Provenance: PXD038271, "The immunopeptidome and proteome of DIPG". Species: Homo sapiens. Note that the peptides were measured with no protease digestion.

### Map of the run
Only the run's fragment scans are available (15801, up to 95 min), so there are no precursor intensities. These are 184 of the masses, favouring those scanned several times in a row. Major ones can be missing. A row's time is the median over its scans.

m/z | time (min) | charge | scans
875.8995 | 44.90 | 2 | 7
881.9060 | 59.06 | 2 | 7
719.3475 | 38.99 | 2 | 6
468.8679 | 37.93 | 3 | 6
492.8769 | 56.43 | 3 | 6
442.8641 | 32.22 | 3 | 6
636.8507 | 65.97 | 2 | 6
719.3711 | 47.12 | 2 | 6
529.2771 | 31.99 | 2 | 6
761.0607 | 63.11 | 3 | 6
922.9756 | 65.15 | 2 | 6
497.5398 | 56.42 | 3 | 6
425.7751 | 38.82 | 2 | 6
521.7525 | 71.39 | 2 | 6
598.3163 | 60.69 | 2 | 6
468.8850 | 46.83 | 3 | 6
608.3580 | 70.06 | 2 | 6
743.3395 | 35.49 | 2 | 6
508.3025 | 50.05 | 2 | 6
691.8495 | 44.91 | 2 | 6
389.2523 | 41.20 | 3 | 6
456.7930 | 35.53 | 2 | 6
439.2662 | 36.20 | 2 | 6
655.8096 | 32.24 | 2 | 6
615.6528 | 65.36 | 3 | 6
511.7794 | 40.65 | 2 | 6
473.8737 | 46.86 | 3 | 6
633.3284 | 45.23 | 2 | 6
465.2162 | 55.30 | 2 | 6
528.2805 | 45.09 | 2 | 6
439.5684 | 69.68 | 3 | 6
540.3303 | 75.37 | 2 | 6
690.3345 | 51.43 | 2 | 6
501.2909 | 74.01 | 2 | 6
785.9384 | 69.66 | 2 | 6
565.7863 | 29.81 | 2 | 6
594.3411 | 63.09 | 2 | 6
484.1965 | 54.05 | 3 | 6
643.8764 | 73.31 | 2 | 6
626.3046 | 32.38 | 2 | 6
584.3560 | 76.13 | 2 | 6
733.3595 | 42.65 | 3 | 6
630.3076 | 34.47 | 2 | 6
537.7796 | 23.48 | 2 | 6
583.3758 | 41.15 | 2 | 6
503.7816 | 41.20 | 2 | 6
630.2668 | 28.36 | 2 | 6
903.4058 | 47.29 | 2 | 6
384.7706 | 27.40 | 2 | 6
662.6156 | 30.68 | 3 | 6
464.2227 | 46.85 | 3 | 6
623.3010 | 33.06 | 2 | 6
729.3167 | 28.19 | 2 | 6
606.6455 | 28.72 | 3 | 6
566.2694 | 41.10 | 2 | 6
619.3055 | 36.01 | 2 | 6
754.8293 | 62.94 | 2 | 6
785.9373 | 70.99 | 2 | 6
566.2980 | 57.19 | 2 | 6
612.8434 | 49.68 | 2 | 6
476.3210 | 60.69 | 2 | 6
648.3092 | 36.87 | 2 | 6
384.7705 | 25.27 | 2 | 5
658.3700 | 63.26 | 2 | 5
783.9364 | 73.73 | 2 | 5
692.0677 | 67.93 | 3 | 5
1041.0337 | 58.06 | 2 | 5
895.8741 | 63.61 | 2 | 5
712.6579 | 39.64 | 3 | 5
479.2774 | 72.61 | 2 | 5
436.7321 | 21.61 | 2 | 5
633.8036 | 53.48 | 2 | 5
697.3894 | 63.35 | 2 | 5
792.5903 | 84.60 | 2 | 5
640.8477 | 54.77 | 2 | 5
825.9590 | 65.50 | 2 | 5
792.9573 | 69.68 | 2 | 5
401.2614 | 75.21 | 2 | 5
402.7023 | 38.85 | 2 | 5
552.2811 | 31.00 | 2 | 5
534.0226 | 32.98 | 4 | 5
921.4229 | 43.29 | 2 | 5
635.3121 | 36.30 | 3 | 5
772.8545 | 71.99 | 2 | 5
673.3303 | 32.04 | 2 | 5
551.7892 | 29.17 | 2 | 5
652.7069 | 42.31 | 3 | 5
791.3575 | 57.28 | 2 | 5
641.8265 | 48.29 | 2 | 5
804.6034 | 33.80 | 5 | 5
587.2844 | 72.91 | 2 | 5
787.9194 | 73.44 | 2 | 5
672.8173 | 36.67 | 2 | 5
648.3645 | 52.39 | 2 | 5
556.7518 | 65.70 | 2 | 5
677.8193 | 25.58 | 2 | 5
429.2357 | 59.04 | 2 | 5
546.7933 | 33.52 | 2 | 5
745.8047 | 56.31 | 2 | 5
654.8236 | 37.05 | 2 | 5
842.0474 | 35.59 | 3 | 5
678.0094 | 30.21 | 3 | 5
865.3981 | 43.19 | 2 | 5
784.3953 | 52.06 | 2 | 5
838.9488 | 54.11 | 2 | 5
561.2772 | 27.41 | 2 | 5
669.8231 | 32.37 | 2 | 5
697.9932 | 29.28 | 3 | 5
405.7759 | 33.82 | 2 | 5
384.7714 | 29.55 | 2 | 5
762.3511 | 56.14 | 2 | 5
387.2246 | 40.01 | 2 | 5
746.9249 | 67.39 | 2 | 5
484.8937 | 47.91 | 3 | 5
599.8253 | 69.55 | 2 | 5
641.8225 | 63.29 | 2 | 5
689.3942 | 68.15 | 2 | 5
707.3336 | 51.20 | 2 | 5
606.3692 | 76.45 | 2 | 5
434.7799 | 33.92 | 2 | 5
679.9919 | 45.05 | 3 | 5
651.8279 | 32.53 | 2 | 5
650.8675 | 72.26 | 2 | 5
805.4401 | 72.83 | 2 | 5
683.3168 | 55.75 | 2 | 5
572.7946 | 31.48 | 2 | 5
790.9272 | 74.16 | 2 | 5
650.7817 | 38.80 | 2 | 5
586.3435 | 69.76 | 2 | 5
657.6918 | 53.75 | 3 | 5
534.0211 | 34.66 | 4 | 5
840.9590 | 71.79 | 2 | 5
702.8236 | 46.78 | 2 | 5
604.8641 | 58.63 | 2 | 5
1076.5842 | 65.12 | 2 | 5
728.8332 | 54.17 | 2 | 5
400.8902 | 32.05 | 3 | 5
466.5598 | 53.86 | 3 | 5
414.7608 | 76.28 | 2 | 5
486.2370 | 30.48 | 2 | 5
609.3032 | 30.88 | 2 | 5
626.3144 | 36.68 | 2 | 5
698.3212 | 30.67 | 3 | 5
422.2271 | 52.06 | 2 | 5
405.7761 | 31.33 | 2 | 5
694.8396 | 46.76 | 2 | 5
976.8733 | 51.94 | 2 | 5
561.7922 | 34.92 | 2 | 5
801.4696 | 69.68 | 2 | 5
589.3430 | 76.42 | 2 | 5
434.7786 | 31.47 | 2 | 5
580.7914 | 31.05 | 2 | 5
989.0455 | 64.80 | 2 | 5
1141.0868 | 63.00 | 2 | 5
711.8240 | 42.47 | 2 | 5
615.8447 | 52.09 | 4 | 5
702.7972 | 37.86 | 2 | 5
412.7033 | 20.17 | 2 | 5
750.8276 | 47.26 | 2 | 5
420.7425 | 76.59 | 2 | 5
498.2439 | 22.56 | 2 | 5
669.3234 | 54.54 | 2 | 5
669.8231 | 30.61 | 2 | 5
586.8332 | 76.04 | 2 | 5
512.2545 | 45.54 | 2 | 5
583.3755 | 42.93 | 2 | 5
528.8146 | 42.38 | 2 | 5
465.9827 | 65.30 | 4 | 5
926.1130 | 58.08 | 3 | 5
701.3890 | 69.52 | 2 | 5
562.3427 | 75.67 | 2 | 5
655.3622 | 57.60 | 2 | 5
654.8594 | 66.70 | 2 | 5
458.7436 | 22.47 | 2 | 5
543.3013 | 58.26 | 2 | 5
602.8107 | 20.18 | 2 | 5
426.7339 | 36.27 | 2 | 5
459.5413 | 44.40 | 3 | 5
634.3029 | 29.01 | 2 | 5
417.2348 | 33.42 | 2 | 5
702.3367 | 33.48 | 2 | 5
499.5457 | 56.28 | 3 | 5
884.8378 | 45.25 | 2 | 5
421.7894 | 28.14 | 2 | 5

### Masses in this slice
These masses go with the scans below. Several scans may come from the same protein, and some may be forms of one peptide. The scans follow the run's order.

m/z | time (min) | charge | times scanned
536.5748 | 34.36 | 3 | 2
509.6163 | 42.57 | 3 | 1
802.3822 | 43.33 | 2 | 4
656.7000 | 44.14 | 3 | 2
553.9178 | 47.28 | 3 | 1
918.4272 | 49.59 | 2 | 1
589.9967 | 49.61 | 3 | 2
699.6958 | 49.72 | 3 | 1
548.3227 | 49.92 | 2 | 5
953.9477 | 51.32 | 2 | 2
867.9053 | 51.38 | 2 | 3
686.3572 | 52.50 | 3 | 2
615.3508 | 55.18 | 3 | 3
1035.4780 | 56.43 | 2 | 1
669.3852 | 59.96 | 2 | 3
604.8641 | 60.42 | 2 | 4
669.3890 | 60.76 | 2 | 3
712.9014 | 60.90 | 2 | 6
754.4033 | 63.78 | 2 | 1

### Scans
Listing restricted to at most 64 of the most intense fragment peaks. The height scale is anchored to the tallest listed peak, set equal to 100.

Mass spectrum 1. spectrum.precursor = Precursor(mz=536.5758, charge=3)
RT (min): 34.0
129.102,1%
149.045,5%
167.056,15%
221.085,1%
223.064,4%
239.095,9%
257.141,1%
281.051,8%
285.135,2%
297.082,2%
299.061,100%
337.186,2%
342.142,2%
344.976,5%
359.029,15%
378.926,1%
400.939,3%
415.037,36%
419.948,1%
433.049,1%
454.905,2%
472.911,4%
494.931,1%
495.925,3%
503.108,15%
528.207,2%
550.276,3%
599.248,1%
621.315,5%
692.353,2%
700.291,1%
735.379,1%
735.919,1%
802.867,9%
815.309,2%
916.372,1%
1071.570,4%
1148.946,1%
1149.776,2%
Matches:
#1 HFPPAAATDTAADAHD - 0.90
Ion assignments: 621.315 b6, 550.276 b5, 692.353 b7, 528.207 y5, 285.135 b2, 342.142 y3, 815.309 y8, 916.372 y9, 599.248 y6, 257.141 a2, 700.291 y7

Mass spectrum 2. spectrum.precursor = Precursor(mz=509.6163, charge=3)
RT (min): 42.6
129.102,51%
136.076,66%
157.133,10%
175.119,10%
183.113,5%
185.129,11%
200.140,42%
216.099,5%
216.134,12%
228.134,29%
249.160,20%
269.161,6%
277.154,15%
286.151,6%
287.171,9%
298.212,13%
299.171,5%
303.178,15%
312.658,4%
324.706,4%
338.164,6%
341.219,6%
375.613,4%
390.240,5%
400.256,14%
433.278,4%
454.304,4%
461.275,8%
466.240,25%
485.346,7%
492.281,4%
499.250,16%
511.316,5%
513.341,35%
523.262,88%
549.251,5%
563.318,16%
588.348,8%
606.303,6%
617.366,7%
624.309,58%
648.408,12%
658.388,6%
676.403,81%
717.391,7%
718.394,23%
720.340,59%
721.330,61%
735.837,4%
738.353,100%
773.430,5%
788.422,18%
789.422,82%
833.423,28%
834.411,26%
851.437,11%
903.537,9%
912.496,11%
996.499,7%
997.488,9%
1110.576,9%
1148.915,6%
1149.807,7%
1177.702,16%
Matches:
#1 SKAILYLNTGYQR - 0.99
Ion assignments: 738.353 y6, 523.262 y4, 676.403 b6, 136.076 immonium Y, 721.330 y6-NH3, 720.340 y6-H2O, 624.309 y5, 200.140 internal KA, 513.341 b5, 228.134 internal LN, 833.423 y7-H2O, 834.411 y7-NH3, 466.240 y3, 249.160 internal LY-CO, 303.178 y2, 277.154 internal LY, 400.256 b4, 298.212 internal AIL, 216.134 b2, 648.408 a6, 185.129 internal AI, 851.437 y7, 175.119 y1, 157.133 internal AI-CO, 287.171 b3, 903.537 b8, 461.275 internal AILY, 485.346 a5, 286.151 y2-NH3, 606.303 y5-H2O, 658.388 b6-H2O, 269.161 b3-H2O, 390.240 internal ILY, 216.099 internal NT, 312.658 y5 2+

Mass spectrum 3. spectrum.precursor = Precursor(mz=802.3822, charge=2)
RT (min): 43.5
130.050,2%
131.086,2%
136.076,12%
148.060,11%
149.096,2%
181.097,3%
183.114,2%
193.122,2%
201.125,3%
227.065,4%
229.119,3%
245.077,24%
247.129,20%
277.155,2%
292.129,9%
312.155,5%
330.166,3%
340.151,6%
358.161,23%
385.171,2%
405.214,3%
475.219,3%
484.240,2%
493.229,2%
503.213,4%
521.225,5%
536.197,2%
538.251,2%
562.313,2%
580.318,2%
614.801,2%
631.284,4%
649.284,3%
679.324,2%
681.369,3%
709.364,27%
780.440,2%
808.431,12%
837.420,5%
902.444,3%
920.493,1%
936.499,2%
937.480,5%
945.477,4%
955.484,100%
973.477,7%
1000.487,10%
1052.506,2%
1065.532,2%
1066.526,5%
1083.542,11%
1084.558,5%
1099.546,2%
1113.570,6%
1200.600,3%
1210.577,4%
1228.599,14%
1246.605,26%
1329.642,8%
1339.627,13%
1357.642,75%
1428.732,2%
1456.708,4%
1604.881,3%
Matches:
#1 EDIYQPRAPSAEVE - 0.99
Ion assignments: 955.484 y9, 1357.642 b12, 1246.605 y11, 245.077 b2, 358.161 b3, 247.129 y2, 1228.599 b11, 1339.627 b12-H2O, 136.076 immonium Y, 1083.542 y10, 148.060 y1, 292.129 internal YQ, 1329.642 a12, 973.477 b8, 340.151 b3-H2O, 1066.526 y10-NH3, 521.225 b4, 937.480 y9-H2O, 1210.577 b11-H2O, 503.213 b4-H2O, 227.065 b2-H2O, 1456.708 b13, 945.477 a8, 649.284 b5, 330.166 a3, 229.119 y2-H2O, 902.444 b7, 1200.600 a11, 405.214 internal IYQ, 1065.532 y10-H2O, 493.229 a4, 679.324 b12 2+, 580.318 internal PRAPSA, 385.171 internal PSAE, 130.050 y1-H2O, 614.801 b11 2+, 484.240 internal PSAEV, 277.155 internal IY

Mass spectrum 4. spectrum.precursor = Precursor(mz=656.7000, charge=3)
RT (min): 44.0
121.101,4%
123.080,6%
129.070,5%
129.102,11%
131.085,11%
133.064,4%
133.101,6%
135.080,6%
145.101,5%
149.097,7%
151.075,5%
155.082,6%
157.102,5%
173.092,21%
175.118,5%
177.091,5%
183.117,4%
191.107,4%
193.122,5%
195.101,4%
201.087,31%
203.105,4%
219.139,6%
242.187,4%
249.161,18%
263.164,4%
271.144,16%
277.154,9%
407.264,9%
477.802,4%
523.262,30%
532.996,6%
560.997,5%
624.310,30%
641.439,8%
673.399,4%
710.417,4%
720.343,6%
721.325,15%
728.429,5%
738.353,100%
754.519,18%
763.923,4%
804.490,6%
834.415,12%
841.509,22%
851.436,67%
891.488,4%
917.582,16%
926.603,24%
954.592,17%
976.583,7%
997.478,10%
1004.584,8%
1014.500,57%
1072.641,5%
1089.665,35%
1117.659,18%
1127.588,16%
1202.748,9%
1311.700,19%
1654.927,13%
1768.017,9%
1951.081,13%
Against scan 2, this peptide measures about 441.25 Da heavier. The peaks in common include that scan's y1, y4, y5, y6 and y7. Shifted by that mass: scan 2's b3 to 728.429 (b7 here), b4 to 841.509 (b8 here), b5 to 954.592 (b9 here), b6 to 1117.659 (b10 here).
Matches:
#1 AELKSKAILYLNTGYQR - 0.99
Ion assignments: 738.353 y6, 851.436 y7, 1014.500 y8, 1089.665 a10, 201.087 b2, 624.310 y5, 523.262 y4, 926.603 a9, 841.509 b8, 173.092 a2, 1311.700 y11, 1117.659 b10, 249.161 internal LY-CO, 954.592 b9, 1127.588 y9, 721.325 y6-NH3, 1654.927 y14, 834.415 y7-NH3, 997.478 y8-NH3, 1768.017 y15, 277.154 internal LY, 720.343 y6-H2O, 728.429 b7, 175.118 y1, 242.187 internal LK, 710.417 b7-H2O, 763.923 y13 2+, 477.802 b9 2+

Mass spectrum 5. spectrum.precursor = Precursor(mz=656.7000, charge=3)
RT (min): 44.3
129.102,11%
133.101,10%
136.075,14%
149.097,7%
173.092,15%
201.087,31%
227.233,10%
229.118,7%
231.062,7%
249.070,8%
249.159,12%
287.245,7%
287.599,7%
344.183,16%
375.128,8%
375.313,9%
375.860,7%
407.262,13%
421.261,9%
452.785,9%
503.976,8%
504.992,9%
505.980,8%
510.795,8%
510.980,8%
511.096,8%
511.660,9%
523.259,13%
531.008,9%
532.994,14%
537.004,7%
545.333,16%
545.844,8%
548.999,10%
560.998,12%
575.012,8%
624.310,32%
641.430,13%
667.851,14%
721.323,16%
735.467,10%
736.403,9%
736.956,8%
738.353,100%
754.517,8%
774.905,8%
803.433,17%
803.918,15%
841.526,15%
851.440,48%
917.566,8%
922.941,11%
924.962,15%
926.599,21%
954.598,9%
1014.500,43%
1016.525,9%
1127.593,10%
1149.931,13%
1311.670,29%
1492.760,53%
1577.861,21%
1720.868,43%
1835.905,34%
Same precursor as scan 4 and at about the same time. Shared peaks include scan 4's b2, b9, y4, y5, y6, y7, y8 and y9.
Matches:
#1 AELKSKAILYLNTGYQR - 0.90
Ion assignments: 738.353 y6, 851.440 y7, 1014.500 y8, 624.310 y5, 201.087 b2, 926.599 a9, 721.323 y6-NH3, 173.092 a2, 136.075 immonium Y, 523.259 y4, 1127.593 y9, 421.261 b8 2+, 954.598 b9

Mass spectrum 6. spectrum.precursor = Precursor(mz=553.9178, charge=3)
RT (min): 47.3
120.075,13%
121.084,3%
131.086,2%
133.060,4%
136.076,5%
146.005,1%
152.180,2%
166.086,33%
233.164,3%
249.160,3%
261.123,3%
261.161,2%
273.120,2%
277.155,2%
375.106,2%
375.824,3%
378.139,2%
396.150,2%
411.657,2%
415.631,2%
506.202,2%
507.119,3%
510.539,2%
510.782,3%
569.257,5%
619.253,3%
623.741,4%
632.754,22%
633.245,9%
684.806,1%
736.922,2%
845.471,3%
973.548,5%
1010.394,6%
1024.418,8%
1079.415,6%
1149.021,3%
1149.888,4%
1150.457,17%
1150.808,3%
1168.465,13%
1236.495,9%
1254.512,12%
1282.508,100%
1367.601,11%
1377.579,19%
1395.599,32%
Matches:
#1 EEHQDAYHSANLVF - 0.90
Ion assignments: 1282.508 b11, 166.086 y1, 1395.599 b12, 632.754 b11-H2O 2+, 1377.579 b12-H2O, 1150.457 b10-H2O, 1168.465 b10, 1254.512 a11, 1367.601 a12, 633.245 b11-NH3 2+, 1079.415 b9-H2O, 1010.394 b8, 136.076 immonium Y, 378.139 b3-H2O, 396.150 b3, 506.202 b4-H2O, 273.120 internal SAN

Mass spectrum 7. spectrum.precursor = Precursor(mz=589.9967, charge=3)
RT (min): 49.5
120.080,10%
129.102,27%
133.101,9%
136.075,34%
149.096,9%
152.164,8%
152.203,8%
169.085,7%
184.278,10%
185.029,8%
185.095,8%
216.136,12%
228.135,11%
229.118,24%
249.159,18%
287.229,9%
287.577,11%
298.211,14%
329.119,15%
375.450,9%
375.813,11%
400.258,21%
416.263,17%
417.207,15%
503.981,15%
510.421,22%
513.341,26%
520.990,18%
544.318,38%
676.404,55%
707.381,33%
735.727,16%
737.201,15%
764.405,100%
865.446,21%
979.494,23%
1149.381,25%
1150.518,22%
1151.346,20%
Compared with scan 2, this peptide measures about 241.14 Da heavier. Recurring here: that scan's b2, b4, b5 and b6. Shifted by that mass: scan 2's y1 to 416.263 (y3 here), y2 to 544.318 (y4 here), y3 to 707.381 (y5 here), y4 to 764.405 (y6 here), y5 to 865.446 (y7 here).
Matches:
#1 SKAILYLNTGYQRQL - 0.99
Ion assignments: 764.405 y6, 676.404 b6, 544.318 y4, 136.075 immonium Y, 707.381 y5, 513.341 b5, 979.494 y8, 865.446 y7, 400.258 b4, 416.263 y3, 298.211 internal AIL, 216.136 b2, 228.135 internal LN

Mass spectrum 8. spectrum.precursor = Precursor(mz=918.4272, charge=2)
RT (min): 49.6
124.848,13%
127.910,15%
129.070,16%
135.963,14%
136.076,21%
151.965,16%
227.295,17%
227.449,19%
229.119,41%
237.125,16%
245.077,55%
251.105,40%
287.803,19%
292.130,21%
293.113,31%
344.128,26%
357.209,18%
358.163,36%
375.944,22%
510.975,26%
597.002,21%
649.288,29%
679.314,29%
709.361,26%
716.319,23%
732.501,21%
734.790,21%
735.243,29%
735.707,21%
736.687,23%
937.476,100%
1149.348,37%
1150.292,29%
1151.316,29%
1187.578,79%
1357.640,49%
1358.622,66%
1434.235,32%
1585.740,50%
Relative to scan 3, this peptide measures about 232.09 Da heavier. The peaks in common include scan 3's b2, b3, b5, b12 and b12 2+. Moved by the same mass: that scan's y9 to 1187.578 (y11 here).
Matches:
#1 EDIYQPRAPSAEVEMT - 0.90
Ion assignments: 1187.578 y11, 245.077 b2, 1585.740 b14, 1357.640 b12, 251.105 y2, 358.163 b3, 679.314 b12 2+, 649.288 b5, 136.076 immonium Y

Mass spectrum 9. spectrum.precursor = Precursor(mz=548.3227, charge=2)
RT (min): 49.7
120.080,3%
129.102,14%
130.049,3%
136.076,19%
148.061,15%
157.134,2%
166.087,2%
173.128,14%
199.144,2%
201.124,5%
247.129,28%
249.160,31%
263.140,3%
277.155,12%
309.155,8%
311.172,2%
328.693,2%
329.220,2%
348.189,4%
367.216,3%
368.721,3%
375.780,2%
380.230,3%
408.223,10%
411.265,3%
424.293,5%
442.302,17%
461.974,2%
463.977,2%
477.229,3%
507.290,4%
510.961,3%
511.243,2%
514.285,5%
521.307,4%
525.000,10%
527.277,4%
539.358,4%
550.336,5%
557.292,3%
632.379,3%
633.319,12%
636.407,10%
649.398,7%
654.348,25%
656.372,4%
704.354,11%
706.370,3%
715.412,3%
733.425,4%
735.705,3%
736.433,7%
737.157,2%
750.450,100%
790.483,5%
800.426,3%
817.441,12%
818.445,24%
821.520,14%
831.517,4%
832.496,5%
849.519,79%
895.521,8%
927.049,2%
Matches:
#1 SLKLPPNVVE - 0.98
Ion assignments: 750.450 b7, 849.519 b8, 247.129 y2, 654.348 y6, 442.302 b4, 148.061 y1, 821.520 a8, 173.128 a2, 408.223 internal PPNV, 636.407 b6, 895.521 y8, 309.155 internal PPN, 201.124 b2, 424.293 b4-H2O, 832.496 b8-NH3, 733.425 b7-NH3, 507.290 internal PPNVV, 831.517 b8-H2O, 539.358 b5, 130.049 y1-H2O, 367.216 b7-NH3 2+, 557.292 y5, 329.220 b3, 311.172 internal PNV, 199.144 internal VV

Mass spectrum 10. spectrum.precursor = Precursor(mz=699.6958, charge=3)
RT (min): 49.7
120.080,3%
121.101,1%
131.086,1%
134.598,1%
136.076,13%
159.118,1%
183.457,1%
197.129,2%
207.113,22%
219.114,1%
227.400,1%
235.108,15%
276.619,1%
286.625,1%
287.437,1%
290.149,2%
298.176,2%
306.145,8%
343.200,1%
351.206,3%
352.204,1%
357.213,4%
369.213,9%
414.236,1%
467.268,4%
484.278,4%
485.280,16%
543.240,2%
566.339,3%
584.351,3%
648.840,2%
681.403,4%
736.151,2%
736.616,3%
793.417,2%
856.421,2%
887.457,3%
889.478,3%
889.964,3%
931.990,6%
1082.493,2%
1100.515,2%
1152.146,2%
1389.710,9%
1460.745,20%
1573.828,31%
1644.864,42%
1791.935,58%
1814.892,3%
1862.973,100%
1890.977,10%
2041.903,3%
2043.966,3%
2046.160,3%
Matches:
#1 AYAFALAGNQERRTEVLTS - 0.90
Ion assignments: 1862.973 y17, 1791.935 y16, 1644.864 y15, 1573.828 y14, 207.113 a2, 1460.745 y13, 235.108 b2, 136.076 immonium Y, 1890.977 b17, 1389.710 y12, 306.145 b3, 931.990 y17 2+, 120.080 immonium F, 290.149 internal AFA, 219.114 internal AF

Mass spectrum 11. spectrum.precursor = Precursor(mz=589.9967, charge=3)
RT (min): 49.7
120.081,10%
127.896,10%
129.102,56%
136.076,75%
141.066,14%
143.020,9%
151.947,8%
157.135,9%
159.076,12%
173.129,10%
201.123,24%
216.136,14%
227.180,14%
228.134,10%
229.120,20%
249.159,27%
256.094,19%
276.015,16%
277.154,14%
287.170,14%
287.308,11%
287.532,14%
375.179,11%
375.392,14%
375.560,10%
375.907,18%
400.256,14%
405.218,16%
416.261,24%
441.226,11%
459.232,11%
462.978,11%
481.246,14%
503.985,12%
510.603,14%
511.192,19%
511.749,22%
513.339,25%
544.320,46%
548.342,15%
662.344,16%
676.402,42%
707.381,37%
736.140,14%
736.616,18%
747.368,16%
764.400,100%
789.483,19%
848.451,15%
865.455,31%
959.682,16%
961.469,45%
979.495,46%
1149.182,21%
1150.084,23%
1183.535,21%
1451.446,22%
The same precursor as scan 7 and at about the same time. Recurring here: scan 7's b5, b6, y3, y4, y5, y6, y7 and y8.
Matches:
#1 SKAILYLNTGYQRQL - 0.99
Ion assignments: 764.400 y6, 136.076 immonium Y, 979.495 y8, 544.320 y4, 961.469 y8-H2O, 676.402 b6, 707.381 y5, 865.455 y7, 249.159 internal LY-CO, 513.339 b5, 416.261 y3, 789.483 b7, 747.368 y6-NH3, 277.154 internal LY, 287.170 b3, 481.246 y8-H2O 2+, 216.136 b2, 141.066 internal TG-H2O, 400.256 b4, 159.076 internal TG, 228.134 internal LN

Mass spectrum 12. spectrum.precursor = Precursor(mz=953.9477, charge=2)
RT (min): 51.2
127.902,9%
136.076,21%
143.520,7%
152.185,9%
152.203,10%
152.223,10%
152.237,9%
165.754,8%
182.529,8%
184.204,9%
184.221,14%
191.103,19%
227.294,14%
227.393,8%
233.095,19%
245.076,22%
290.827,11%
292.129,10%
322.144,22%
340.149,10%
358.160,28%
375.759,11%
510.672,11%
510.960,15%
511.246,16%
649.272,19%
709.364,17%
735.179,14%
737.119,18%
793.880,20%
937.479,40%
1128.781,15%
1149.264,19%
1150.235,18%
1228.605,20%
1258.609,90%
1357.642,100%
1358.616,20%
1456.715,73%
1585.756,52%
Against scan 8, the neutral mass is about 71.04 Da heavier. Recurring here: that scan's b2, b3, b12 and b14. Shifted by that mass: that scan's y2 to 322.144 (y3 here), y11 to 1258.609 (y12 here).
Matches:
#1 EDIYQPRAPSAEVEMTA - 0.99
Ion assignments: 1357.642 b12, 1258.609 y12, 1456.715 b13, 1585.756 b14, 358.160 b3, 245.076 b2, 322.144 y3, 136.076 immonium Y, 1228.605 b11, 649.272 b5, 233.095 internal MT, 191.103 y2, 340.149 b3-H2O, 292.129 internal YQ

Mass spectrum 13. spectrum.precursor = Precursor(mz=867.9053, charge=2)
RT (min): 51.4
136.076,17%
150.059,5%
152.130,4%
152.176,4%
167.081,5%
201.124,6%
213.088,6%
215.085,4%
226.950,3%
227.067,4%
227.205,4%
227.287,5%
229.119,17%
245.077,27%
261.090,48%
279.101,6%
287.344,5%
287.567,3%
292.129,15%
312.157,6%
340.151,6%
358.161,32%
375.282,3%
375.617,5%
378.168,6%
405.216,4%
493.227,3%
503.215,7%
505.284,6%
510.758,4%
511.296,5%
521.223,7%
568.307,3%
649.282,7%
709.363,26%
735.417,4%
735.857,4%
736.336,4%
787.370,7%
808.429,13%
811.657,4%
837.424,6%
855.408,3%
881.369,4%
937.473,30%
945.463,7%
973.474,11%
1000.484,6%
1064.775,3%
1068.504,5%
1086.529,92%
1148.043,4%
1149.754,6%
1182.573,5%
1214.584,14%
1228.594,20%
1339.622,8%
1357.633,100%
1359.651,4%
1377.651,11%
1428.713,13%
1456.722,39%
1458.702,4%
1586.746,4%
Against scan 8, the neutral mass is about 101.04 Da lighter. Shared peaks include that scan's b2, b3, b5 and b12. Moved by the same mass: that scan's y2 to 150.059 (y1 here), y11 to 1086.529 (y10 here).
Matches:
#1 EDIYQPRAPSAEVEM - 0.99
Ion assignments: 1357.633 b12, 1086.529 y10, 261.090 y2-H2O, 1456.722 b13, 358.161 b3, 245.077 b2, 1228.594 b11, 136.076 immonium Y, 229.119 internal DI, 292.129 internal YQ, 1214.584 y11, 1428.713 a13, 1377.651 y12, 973.474 b8, 1339.622 b12-H2O, 649.282 b5, 503.215 b4-H2O, 521.223 b4, 201.124 internal DI-CO, 340.151 b3-H2O, 279.101 y2, 378.168 y3, 1068.504 y10-H2O, 150.059 y1, 1359.651 y12-H2O, 227.067 b2-H2O, 405.216 internal IYQ, 493.227 a4

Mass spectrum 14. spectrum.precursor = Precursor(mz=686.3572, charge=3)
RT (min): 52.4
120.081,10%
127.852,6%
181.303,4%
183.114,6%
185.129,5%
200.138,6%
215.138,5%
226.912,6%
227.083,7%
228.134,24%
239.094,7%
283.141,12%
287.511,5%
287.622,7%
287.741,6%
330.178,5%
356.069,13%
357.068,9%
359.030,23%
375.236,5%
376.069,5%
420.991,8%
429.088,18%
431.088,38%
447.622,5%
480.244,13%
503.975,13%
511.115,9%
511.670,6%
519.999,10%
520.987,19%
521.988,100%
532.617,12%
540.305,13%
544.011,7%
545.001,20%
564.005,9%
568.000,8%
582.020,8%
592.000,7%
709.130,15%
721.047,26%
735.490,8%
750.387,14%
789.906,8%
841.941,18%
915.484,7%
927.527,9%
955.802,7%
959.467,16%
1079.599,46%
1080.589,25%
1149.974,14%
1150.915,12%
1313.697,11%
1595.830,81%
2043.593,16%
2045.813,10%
Matches:
#1 LNFSPGQSFPASQAHLRVT - 0.90
Ion assignments: 1595.830 y15, 1079.599 y10, 228.134 b2, 841.941 y16 2+, 540.305 y10 2+, 283.141 internal PGQ, 1313.697 y12, 120.081 immonium F, 789.906 y15-NH3 2+, 915.484 y17 2+, 200.138 a2, 375.236 y3

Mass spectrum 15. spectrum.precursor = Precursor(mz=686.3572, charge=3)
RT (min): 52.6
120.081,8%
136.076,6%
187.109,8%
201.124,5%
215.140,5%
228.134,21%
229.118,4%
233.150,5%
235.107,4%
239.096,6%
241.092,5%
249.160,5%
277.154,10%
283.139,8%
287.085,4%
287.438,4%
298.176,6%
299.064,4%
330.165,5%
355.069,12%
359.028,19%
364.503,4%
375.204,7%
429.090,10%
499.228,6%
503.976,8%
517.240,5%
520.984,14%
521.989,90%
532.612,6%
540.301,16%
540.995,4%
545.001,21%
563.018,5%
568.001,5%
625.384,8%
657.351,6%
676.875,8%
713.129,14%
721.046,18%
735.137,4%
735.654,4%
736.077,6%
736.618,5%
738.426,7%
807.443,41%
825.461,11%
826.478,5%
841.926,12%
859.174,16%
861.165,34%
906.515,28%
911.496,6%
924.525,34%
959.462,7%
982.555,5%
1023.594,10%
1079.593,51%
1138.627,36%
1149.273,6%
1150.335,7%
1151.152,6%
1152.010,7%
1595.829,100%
The same precursor as scan 14 and at about the same time. Recurring here: scan 14's b2, y10, y10 2+ and y15.
Matches:
#1 LNFSPGQSFPASQAHLRVT - 0.99
Ion assignments: 1595.829 y15, 1079.593 y10, 807.443 y7-NH3, 228.134 b2, 540.301 y10 2+, 841.926 b16 2+, 120.081 immonium F, 283.139 internal PGQ, 625.384 y5, 375.204 b3, 657.351 y12 2+, 911.496 y8, 201.124 y2-H2O, 982.555 y9, 517.240 internal PGQSF

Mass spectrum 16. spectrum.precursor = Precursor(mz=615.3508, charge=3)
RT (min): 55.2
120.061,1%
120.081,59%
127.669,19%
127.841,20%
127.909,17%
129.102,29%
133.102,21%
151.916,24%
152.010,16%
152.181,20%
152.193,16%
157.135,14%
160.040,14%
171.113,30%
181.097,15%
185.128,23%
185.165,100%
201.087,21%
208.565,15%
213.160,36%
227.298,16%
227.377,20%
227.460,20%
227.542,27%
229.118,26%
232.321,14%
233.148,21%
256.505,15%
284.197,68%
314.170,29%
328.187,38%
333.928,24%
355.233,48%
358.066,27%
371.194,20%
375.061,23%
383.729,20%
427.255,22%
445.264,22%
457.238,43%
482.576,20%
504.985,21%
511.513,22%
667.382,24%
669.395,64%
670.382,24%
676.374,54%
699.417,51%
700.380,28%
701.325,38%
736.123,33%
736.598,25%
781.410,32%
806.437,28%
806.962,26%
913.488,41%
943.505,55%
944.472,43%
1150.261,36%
Matches:
#1 LVDGKGVPM(ox)PNKVIFIT - 0.90
Ion assignments: 185.165 a2, 669.395 b7, 120.081 immonium F, 676.374 b13 2+, 699.417 internal PNKVIF, 457.238 b9 2+, 913.488 b9, 328.187 b3, 213.160 b2, 806.437 b15 2+, 667.382 b13-H2O 2+, 233.148 y2, 383.729 b8 2+

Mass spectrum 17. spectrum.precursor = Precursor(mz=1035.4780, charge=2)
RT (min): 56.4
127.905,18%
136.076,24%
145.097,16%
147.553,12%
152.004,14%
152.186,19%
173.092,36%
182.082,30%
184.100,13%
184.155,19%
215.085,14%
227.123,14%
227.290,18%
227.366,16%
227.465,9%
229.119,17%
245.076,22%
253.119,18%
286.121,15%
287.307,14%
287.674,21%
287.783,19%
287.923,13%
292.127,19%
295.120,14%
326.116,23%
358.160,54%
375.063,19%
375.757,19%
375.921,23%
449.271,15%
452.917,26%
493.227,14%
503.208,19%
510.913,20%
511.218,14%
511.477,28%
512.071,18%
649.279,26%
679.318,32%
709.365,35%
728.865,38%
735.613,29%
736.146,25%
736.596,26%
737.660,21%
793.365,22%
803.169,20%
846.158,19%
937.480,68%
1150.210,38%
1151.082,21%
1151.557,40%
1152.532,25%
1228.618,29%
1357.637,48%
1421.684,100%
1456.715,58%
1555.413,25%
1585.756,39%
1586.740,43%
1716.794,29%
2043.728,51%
Relative to scan 12, this peptide measures about 163.06 Da heavier. The peaks in common include scan 12's b2, b3, b5, b11, b12, b13 and b14. Moved by the same mass: that scan's y12 to 1421.684 (y13 here).
Matches:
#1 EDIYQPRAPSAEVEMTAY - 0.99
Ion assignments: 1421.684 y13, 1456.715 b13, 358.160 b3, 1357.637 b12, 1585.756 b14, 728.865 b13 2+, 679.318 b12 2+, 182.082 y1, 1716.794 b15, 1228.618 b11, 649.279 b5, 136.076 immonium Y, 245.076 b2, 793.365 b14 2+, 503.208 b4-H2O, 253.119 y2

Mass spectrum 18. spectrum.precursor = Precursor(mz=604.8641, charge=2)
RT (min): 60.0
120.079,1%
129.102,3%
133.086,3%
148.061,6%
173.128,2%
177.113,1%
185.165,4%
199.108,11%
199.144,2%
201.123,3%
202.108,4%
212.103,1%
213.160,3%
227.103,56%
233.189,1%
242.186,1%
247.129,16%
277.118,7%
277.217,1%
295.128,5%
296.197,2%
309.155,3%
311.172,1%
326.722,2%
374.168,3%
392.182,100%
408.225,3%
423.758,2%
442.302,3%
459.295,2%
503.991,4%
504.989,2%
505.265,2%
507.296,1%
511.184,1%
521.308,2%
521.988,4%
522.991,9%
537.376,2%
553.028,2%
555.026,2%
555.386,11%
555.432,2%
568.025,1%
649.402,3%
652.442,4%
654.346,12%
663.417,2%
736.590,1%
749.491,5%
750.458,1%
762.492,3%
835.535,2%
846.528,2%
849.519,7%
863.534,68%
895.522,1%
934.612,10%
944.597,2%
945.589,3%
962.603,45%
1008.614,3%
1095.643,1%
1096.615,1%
Compared with scan 9, this peptide measures about 113.08 Da heavier. Shared peaks include that scan's y1, y2, y6 and y8. Moved by the same mass: scan 9's b3 to 442.302 (b4 here), b4 to 555.386 (b5 here), b5 to 652.442 (b6 here), b6 to 749.491 (b7 here), b7 to 863.534 (b8 here).
Matches:
#1 LSLKLPPNVVE - 0.99
Ion assignments: 863.534 b8, 962.603 b9, 247.129 y2, 654.346 y6, 555.386 b5, 934.612 a9, 148.061 y1, 749.491 b7, 652.442 b6, 442.302 b4, 408.225 internal PPNV, 309.155 internal PPN, 1008.614 y9, 201.123 b2, 537.376 b5-H2O, 423.758 b8-NH3 2+, 944.597 b9-H2O, 173.128 a2, 326.722 b6 2+, 835.535 a8, 199.144 internal VV, 296.197 b3-H2O, 242.186 internal LK, 1095.643 y10, 507.296 internal PPNVV, 311.172 internal PNV, 895.522 y8, 212.103 internal PN

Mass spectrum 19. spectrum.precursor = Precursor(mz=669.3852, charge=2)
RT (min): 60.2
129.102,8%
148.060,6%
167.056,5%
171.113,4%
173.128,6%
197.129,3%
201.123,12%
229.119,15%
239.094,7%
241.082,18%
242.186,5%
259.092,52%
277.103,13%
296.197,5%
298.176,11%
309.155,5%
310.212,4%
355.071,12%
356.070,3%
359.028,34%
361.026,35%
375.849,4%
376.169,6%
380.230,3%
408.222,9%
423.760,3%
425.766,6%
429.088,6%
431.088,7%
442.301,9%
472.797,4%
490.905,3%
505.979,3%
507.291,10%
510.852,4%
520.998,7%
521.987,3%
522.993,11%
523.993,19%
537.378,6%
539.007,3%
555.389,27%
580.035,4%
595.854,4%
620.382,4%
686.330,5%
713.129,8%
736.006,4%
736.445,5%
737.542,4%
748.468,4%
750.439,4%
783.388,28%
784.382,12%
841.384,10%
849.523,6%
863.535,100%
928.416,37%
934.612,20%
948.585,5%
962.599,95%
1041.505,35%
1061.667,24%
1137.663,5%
Relative to scan 18, the neutral mass is about 129.04 Da heavier. Shared peaks include scan 18's b2, b4, b5, b8, b9 and y1. Moved by the same mass: scan 18's y2 to 376.169 (y3 here), y6 to 783.388 (y7 here), y9 to 1137.663 (y10 here).
Matches:
#1 LSLKLPPNVVEE - 0.99
Ion assignments: 863.535 b8, 962.599 b9, 259.092 y2-H2O, 783.388 y7, 555.389 b5, 1061.667 b10, 934.612 a9, 229.119 internal VE, 277.103 y2, 201.123 b2, 507.291 internal PPNVV, 442.301 b4, 408.222 internal PPNV, 537.378 b5-H2O, 148.060 y1, 376.169 y3, 173.128 a2, 296.197 b3-H2O, 309.155 internal PPN, 242.186 internal LK, 1137.663 y10, 686.330 y6, 595.854 b11 2+, 472.797 b9-H2O 2+, 423.760 b8-NH3 2+

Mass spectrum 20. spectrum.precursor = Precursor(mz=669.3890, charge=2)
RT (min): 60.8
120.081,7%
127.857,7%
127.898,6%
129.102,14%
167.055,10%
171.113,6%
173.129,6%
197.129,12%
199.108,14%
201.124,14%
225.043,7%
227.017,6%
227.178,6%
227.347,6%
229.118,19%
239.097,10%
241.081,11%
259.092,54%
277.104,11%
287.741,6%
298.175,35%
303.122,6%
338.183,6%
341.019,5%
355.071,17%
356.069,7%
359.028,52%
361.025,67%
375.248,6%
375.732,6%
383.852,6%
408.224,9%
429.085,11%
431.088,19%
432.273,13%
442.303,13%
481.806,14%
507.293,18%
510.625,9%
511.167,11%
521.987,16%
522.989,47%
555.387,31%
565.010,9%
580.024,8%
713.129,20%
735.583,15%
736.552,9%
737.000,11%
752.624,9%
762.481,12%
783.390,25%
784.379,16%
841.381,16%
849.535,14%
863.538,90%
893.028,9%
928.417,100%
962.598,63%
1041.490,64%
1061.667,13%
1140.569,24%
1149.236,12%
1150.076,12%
The same precursor as scan 19. Recurring here: that scan's b2, b4, b5, b8, b9, b10, y2 and y7.
Matches:
#1 LSLKLPPNVVEE - 0.99
Ion assignments: 863.538 b8, 962.598 b9, 259.092 y2-H2O, 555.387 b5, 783.390 y7, 507.293 internal PPNVV, 481.806 b9 2+, 201.124 b2, 432.273 b8 2+, 442.303 b4, 1061.667 b10, 277.104 y2, 408.224 internal PPNV, 375.248 b7 2+, 173.129 a2

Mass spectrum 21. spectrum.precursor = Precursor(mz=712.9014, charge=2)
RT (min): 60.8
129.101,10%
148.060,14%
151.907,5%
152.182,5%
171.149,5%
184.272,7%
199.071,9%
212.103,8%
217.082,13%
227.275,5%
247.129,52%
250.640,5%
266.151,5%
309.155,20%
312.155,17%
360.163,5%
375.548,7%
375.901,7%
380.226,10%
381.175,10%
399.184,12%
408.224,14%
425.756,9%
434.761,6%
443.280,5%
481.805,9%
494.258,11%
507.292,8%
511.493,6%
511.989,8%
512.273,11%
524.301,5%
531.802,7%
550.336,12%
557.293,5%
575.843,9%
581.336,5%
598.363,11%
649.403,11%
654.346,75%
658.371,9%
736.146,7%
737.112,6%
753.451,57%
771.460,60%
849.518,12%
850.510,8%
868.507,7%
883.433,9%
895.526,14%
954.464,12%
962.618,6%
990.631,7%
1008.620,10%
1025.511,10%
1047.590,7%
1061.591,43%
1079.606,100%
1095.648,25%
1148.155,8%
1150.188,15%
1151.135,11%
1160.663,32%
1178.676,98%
Against scan 18, this peptide measures about 216.07 Da heavier. Shared peaks include scan 18's y1, y2, y6, y8 and y10. Shifted by that mass, divided by the ion's charge: that scan's b4 to 658.371 (b6 here), b5 to 771.460 (b7 here), b6 to 868.507 (b8 here), b6 2+ to 434.761 (b8 2+ here), b8 to 1079.606 (b10 here).
Matches:
#1 ESLSLKLPPNVVE - 0.99
Ion assignments: 1079.606 b10, 1178.676 b11, 654.346 y6, 771.460 b7, 753.451 b7-H2O, 247.129 y2, 1061.591 b10-H2O, 1160.663 b11-H2O, 1095.648 y10, 309.155 internal PPN, 312.155 b3-H2O, 408.224 internal PPNV, 148.060 y1, 895.526 y8, 217.082 b2, 399.184 b4-H2O, 512.273 b5-H2O, 199.071 b2-H2O, 658.371 b6, 425.756 b8-H2O 2+, 212.103 internal PN, 850.510 b8-H2O, 507.292 internal PPNVV, 868.507 b8, 434.761 b8 2+, 557.293 y5, 581.336 b11-NH3 2+

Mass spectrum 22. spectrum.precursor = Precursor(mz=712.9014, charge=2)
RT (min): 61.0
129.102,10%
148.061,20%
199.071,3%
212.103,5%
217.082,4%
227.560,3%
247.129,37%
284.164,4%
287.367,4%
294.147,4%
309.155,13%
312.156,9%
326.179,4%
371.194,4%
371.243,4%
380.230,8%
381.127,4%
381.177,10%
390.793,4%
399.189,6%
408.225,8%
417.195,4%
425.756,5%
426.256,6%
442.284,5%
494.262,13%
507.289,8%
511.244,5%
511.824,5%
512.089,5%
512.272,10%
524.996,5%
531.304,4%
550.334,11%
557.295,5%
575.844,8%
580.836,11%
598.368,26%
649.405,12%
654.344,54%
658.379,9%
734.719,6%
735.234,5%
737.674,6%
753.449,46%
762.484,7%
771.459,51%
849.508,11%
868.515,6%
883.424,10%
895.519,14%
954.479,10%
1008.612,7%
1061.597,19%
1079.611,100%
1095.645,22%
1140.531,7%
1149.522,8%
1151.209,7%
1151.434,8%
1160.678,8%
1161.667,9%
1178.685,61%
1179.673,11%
Same precursor as scan 21 and at about the same time. Shared peaks include scan 21's b10, b11, y1, y2, y5, y6, y8 and y10.
Matches:
#1 ESLSLKLPPNVVE - 0.99
Ion assignments: 1079.611 b10, 1178.685 b11, 654.344 y6, 771.459 b7, 753.449 b7-H2O, 247.129 y2, 1095.645 y10, 148.061 y1, 1061.597 b10-H2O, 895.519 y8, 309.155 internal PPN, 580.836 b11-H2O 2+, 512.272 b5-H2O, 658.379 b6, 1161.667 b11-NH3, 312.156 b3-H2O, 1160.678 b11-H2O, 408.225 internal PPNV, 1008.612 y9, 399.189 b4-H2O, 868.515 b8, 557.295 y5, 212.103 internal PN, 425.756 b8-H2O 2+, 531.304 b10-H2O 2+, 217.082 b2, 417.195 b4, 199.071 b2-H2O

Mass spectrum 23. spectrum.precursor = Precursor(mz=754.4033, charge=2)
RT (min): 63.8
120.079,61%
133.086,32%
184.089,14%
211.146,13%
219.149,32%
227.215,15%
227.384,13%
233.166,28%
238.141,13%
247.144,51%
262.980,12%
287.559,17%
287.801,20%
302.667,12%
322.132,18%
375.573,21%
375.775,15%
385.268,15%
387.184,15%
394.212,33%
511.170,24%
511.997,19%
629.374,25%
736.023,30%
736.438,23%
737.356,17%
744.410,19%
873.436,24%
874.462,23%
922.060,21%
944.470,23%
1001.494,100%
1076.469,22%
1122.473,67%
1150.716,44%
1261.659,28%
Matches:
#1 FVFLGAEDGGQVLR - 0.90
Ion assignments: 1001.494 y10, 120.079 immonium F, 247.144 b2, 394.212 b3, 219.149 a2, 1261.659 y12, 629.374 y6, 873.436 y8, 944.470 y9, 744.410 y7

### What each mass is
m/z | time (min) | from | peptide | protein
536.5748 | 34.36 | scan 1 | HFPPAAATDTAADAHD | A2M of Bos taurus, a contaminant
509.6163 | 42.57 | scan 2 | SKAILYLNTGYQR | A2M of Bos taurus, a contaminant
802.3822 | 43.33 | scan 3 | EDIYQPRAPSAEVE | A2M of Bos taurus, a contaminant
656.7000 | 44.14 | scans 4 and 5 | AELKSKAILYLNTGYQR | A2M of Bos taurus, a contaminant
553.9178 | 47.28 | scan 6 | EEHQDAYHSANLVF | A2M of Bos taurus, a contaminant
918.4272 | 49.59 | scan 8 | EDIYQPRAPSAEVEMT | A2M of Bos taurus, a contaminant
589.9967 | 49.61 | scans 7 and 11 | SKAILYLNTGYQRQL | A2M of Bos taurus, a contaminant
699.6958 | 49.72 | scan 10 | AYAFALAGNQERRTEVLTS | A2M of Bos taurus, a contaminant
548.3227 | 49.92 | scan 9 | SLKLPPNVVE | A2M of Bos taurus, a contaminant
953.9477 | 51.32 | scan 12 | EDIYQPRAPSAEVEMTA | A2M of Bos taurus, a contaminant
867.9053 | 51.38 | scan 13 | EDIYQPRAPSAEVEM | A2M of Bos taurus, a contaminant
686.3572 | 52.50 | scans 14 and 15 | LNFSPGQSFPASQAHLRVT | A2M of Bos taurus, a contaminant
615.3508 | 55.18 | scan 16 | LVDGKGVPM(ox)PNKVIFIT | A2M of Bos taurus, a contaminant
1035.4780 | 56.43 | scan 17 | EDIYQPRAPSAEVEMTAY | A2M of Bos taurus, a contaminant
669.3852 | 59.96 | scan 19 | LSLKLPPNVVEE | A2M of Bos taurus, a contaminant
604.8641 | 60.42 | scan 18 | LSLKLPPNVVE | A2M of Bos taurus, a contaminant
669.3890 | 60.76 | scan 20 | LSLKLPPNVVEE | A2M of Bos taurus, a contaminant
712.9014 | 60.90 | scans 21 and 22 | ESLSLKLPPNVVE | A2M of Bos taurus, a contaminant
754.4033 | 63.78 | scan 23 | FVFLGAEDGGQVLR | A2M of Bos taurus, a contaminant

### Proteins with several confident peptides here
- Scans 1, 2, 3, 4, 5, 6, 7, 8, 9, 10, 11, 12, 13, 14, 15, 16, 17, 18, 19, 20, 21, 22 and 23: 18 peptides of Alpha-2-macroglobulin (A2M, Q7SIH1, Bos taurus), a common contaminant. These scans cover residues 371-387, 439-452, 570-588, 927-956, 966-979, 1035-1053, 1188-1206 and 1231-1248 of its 1510 residues.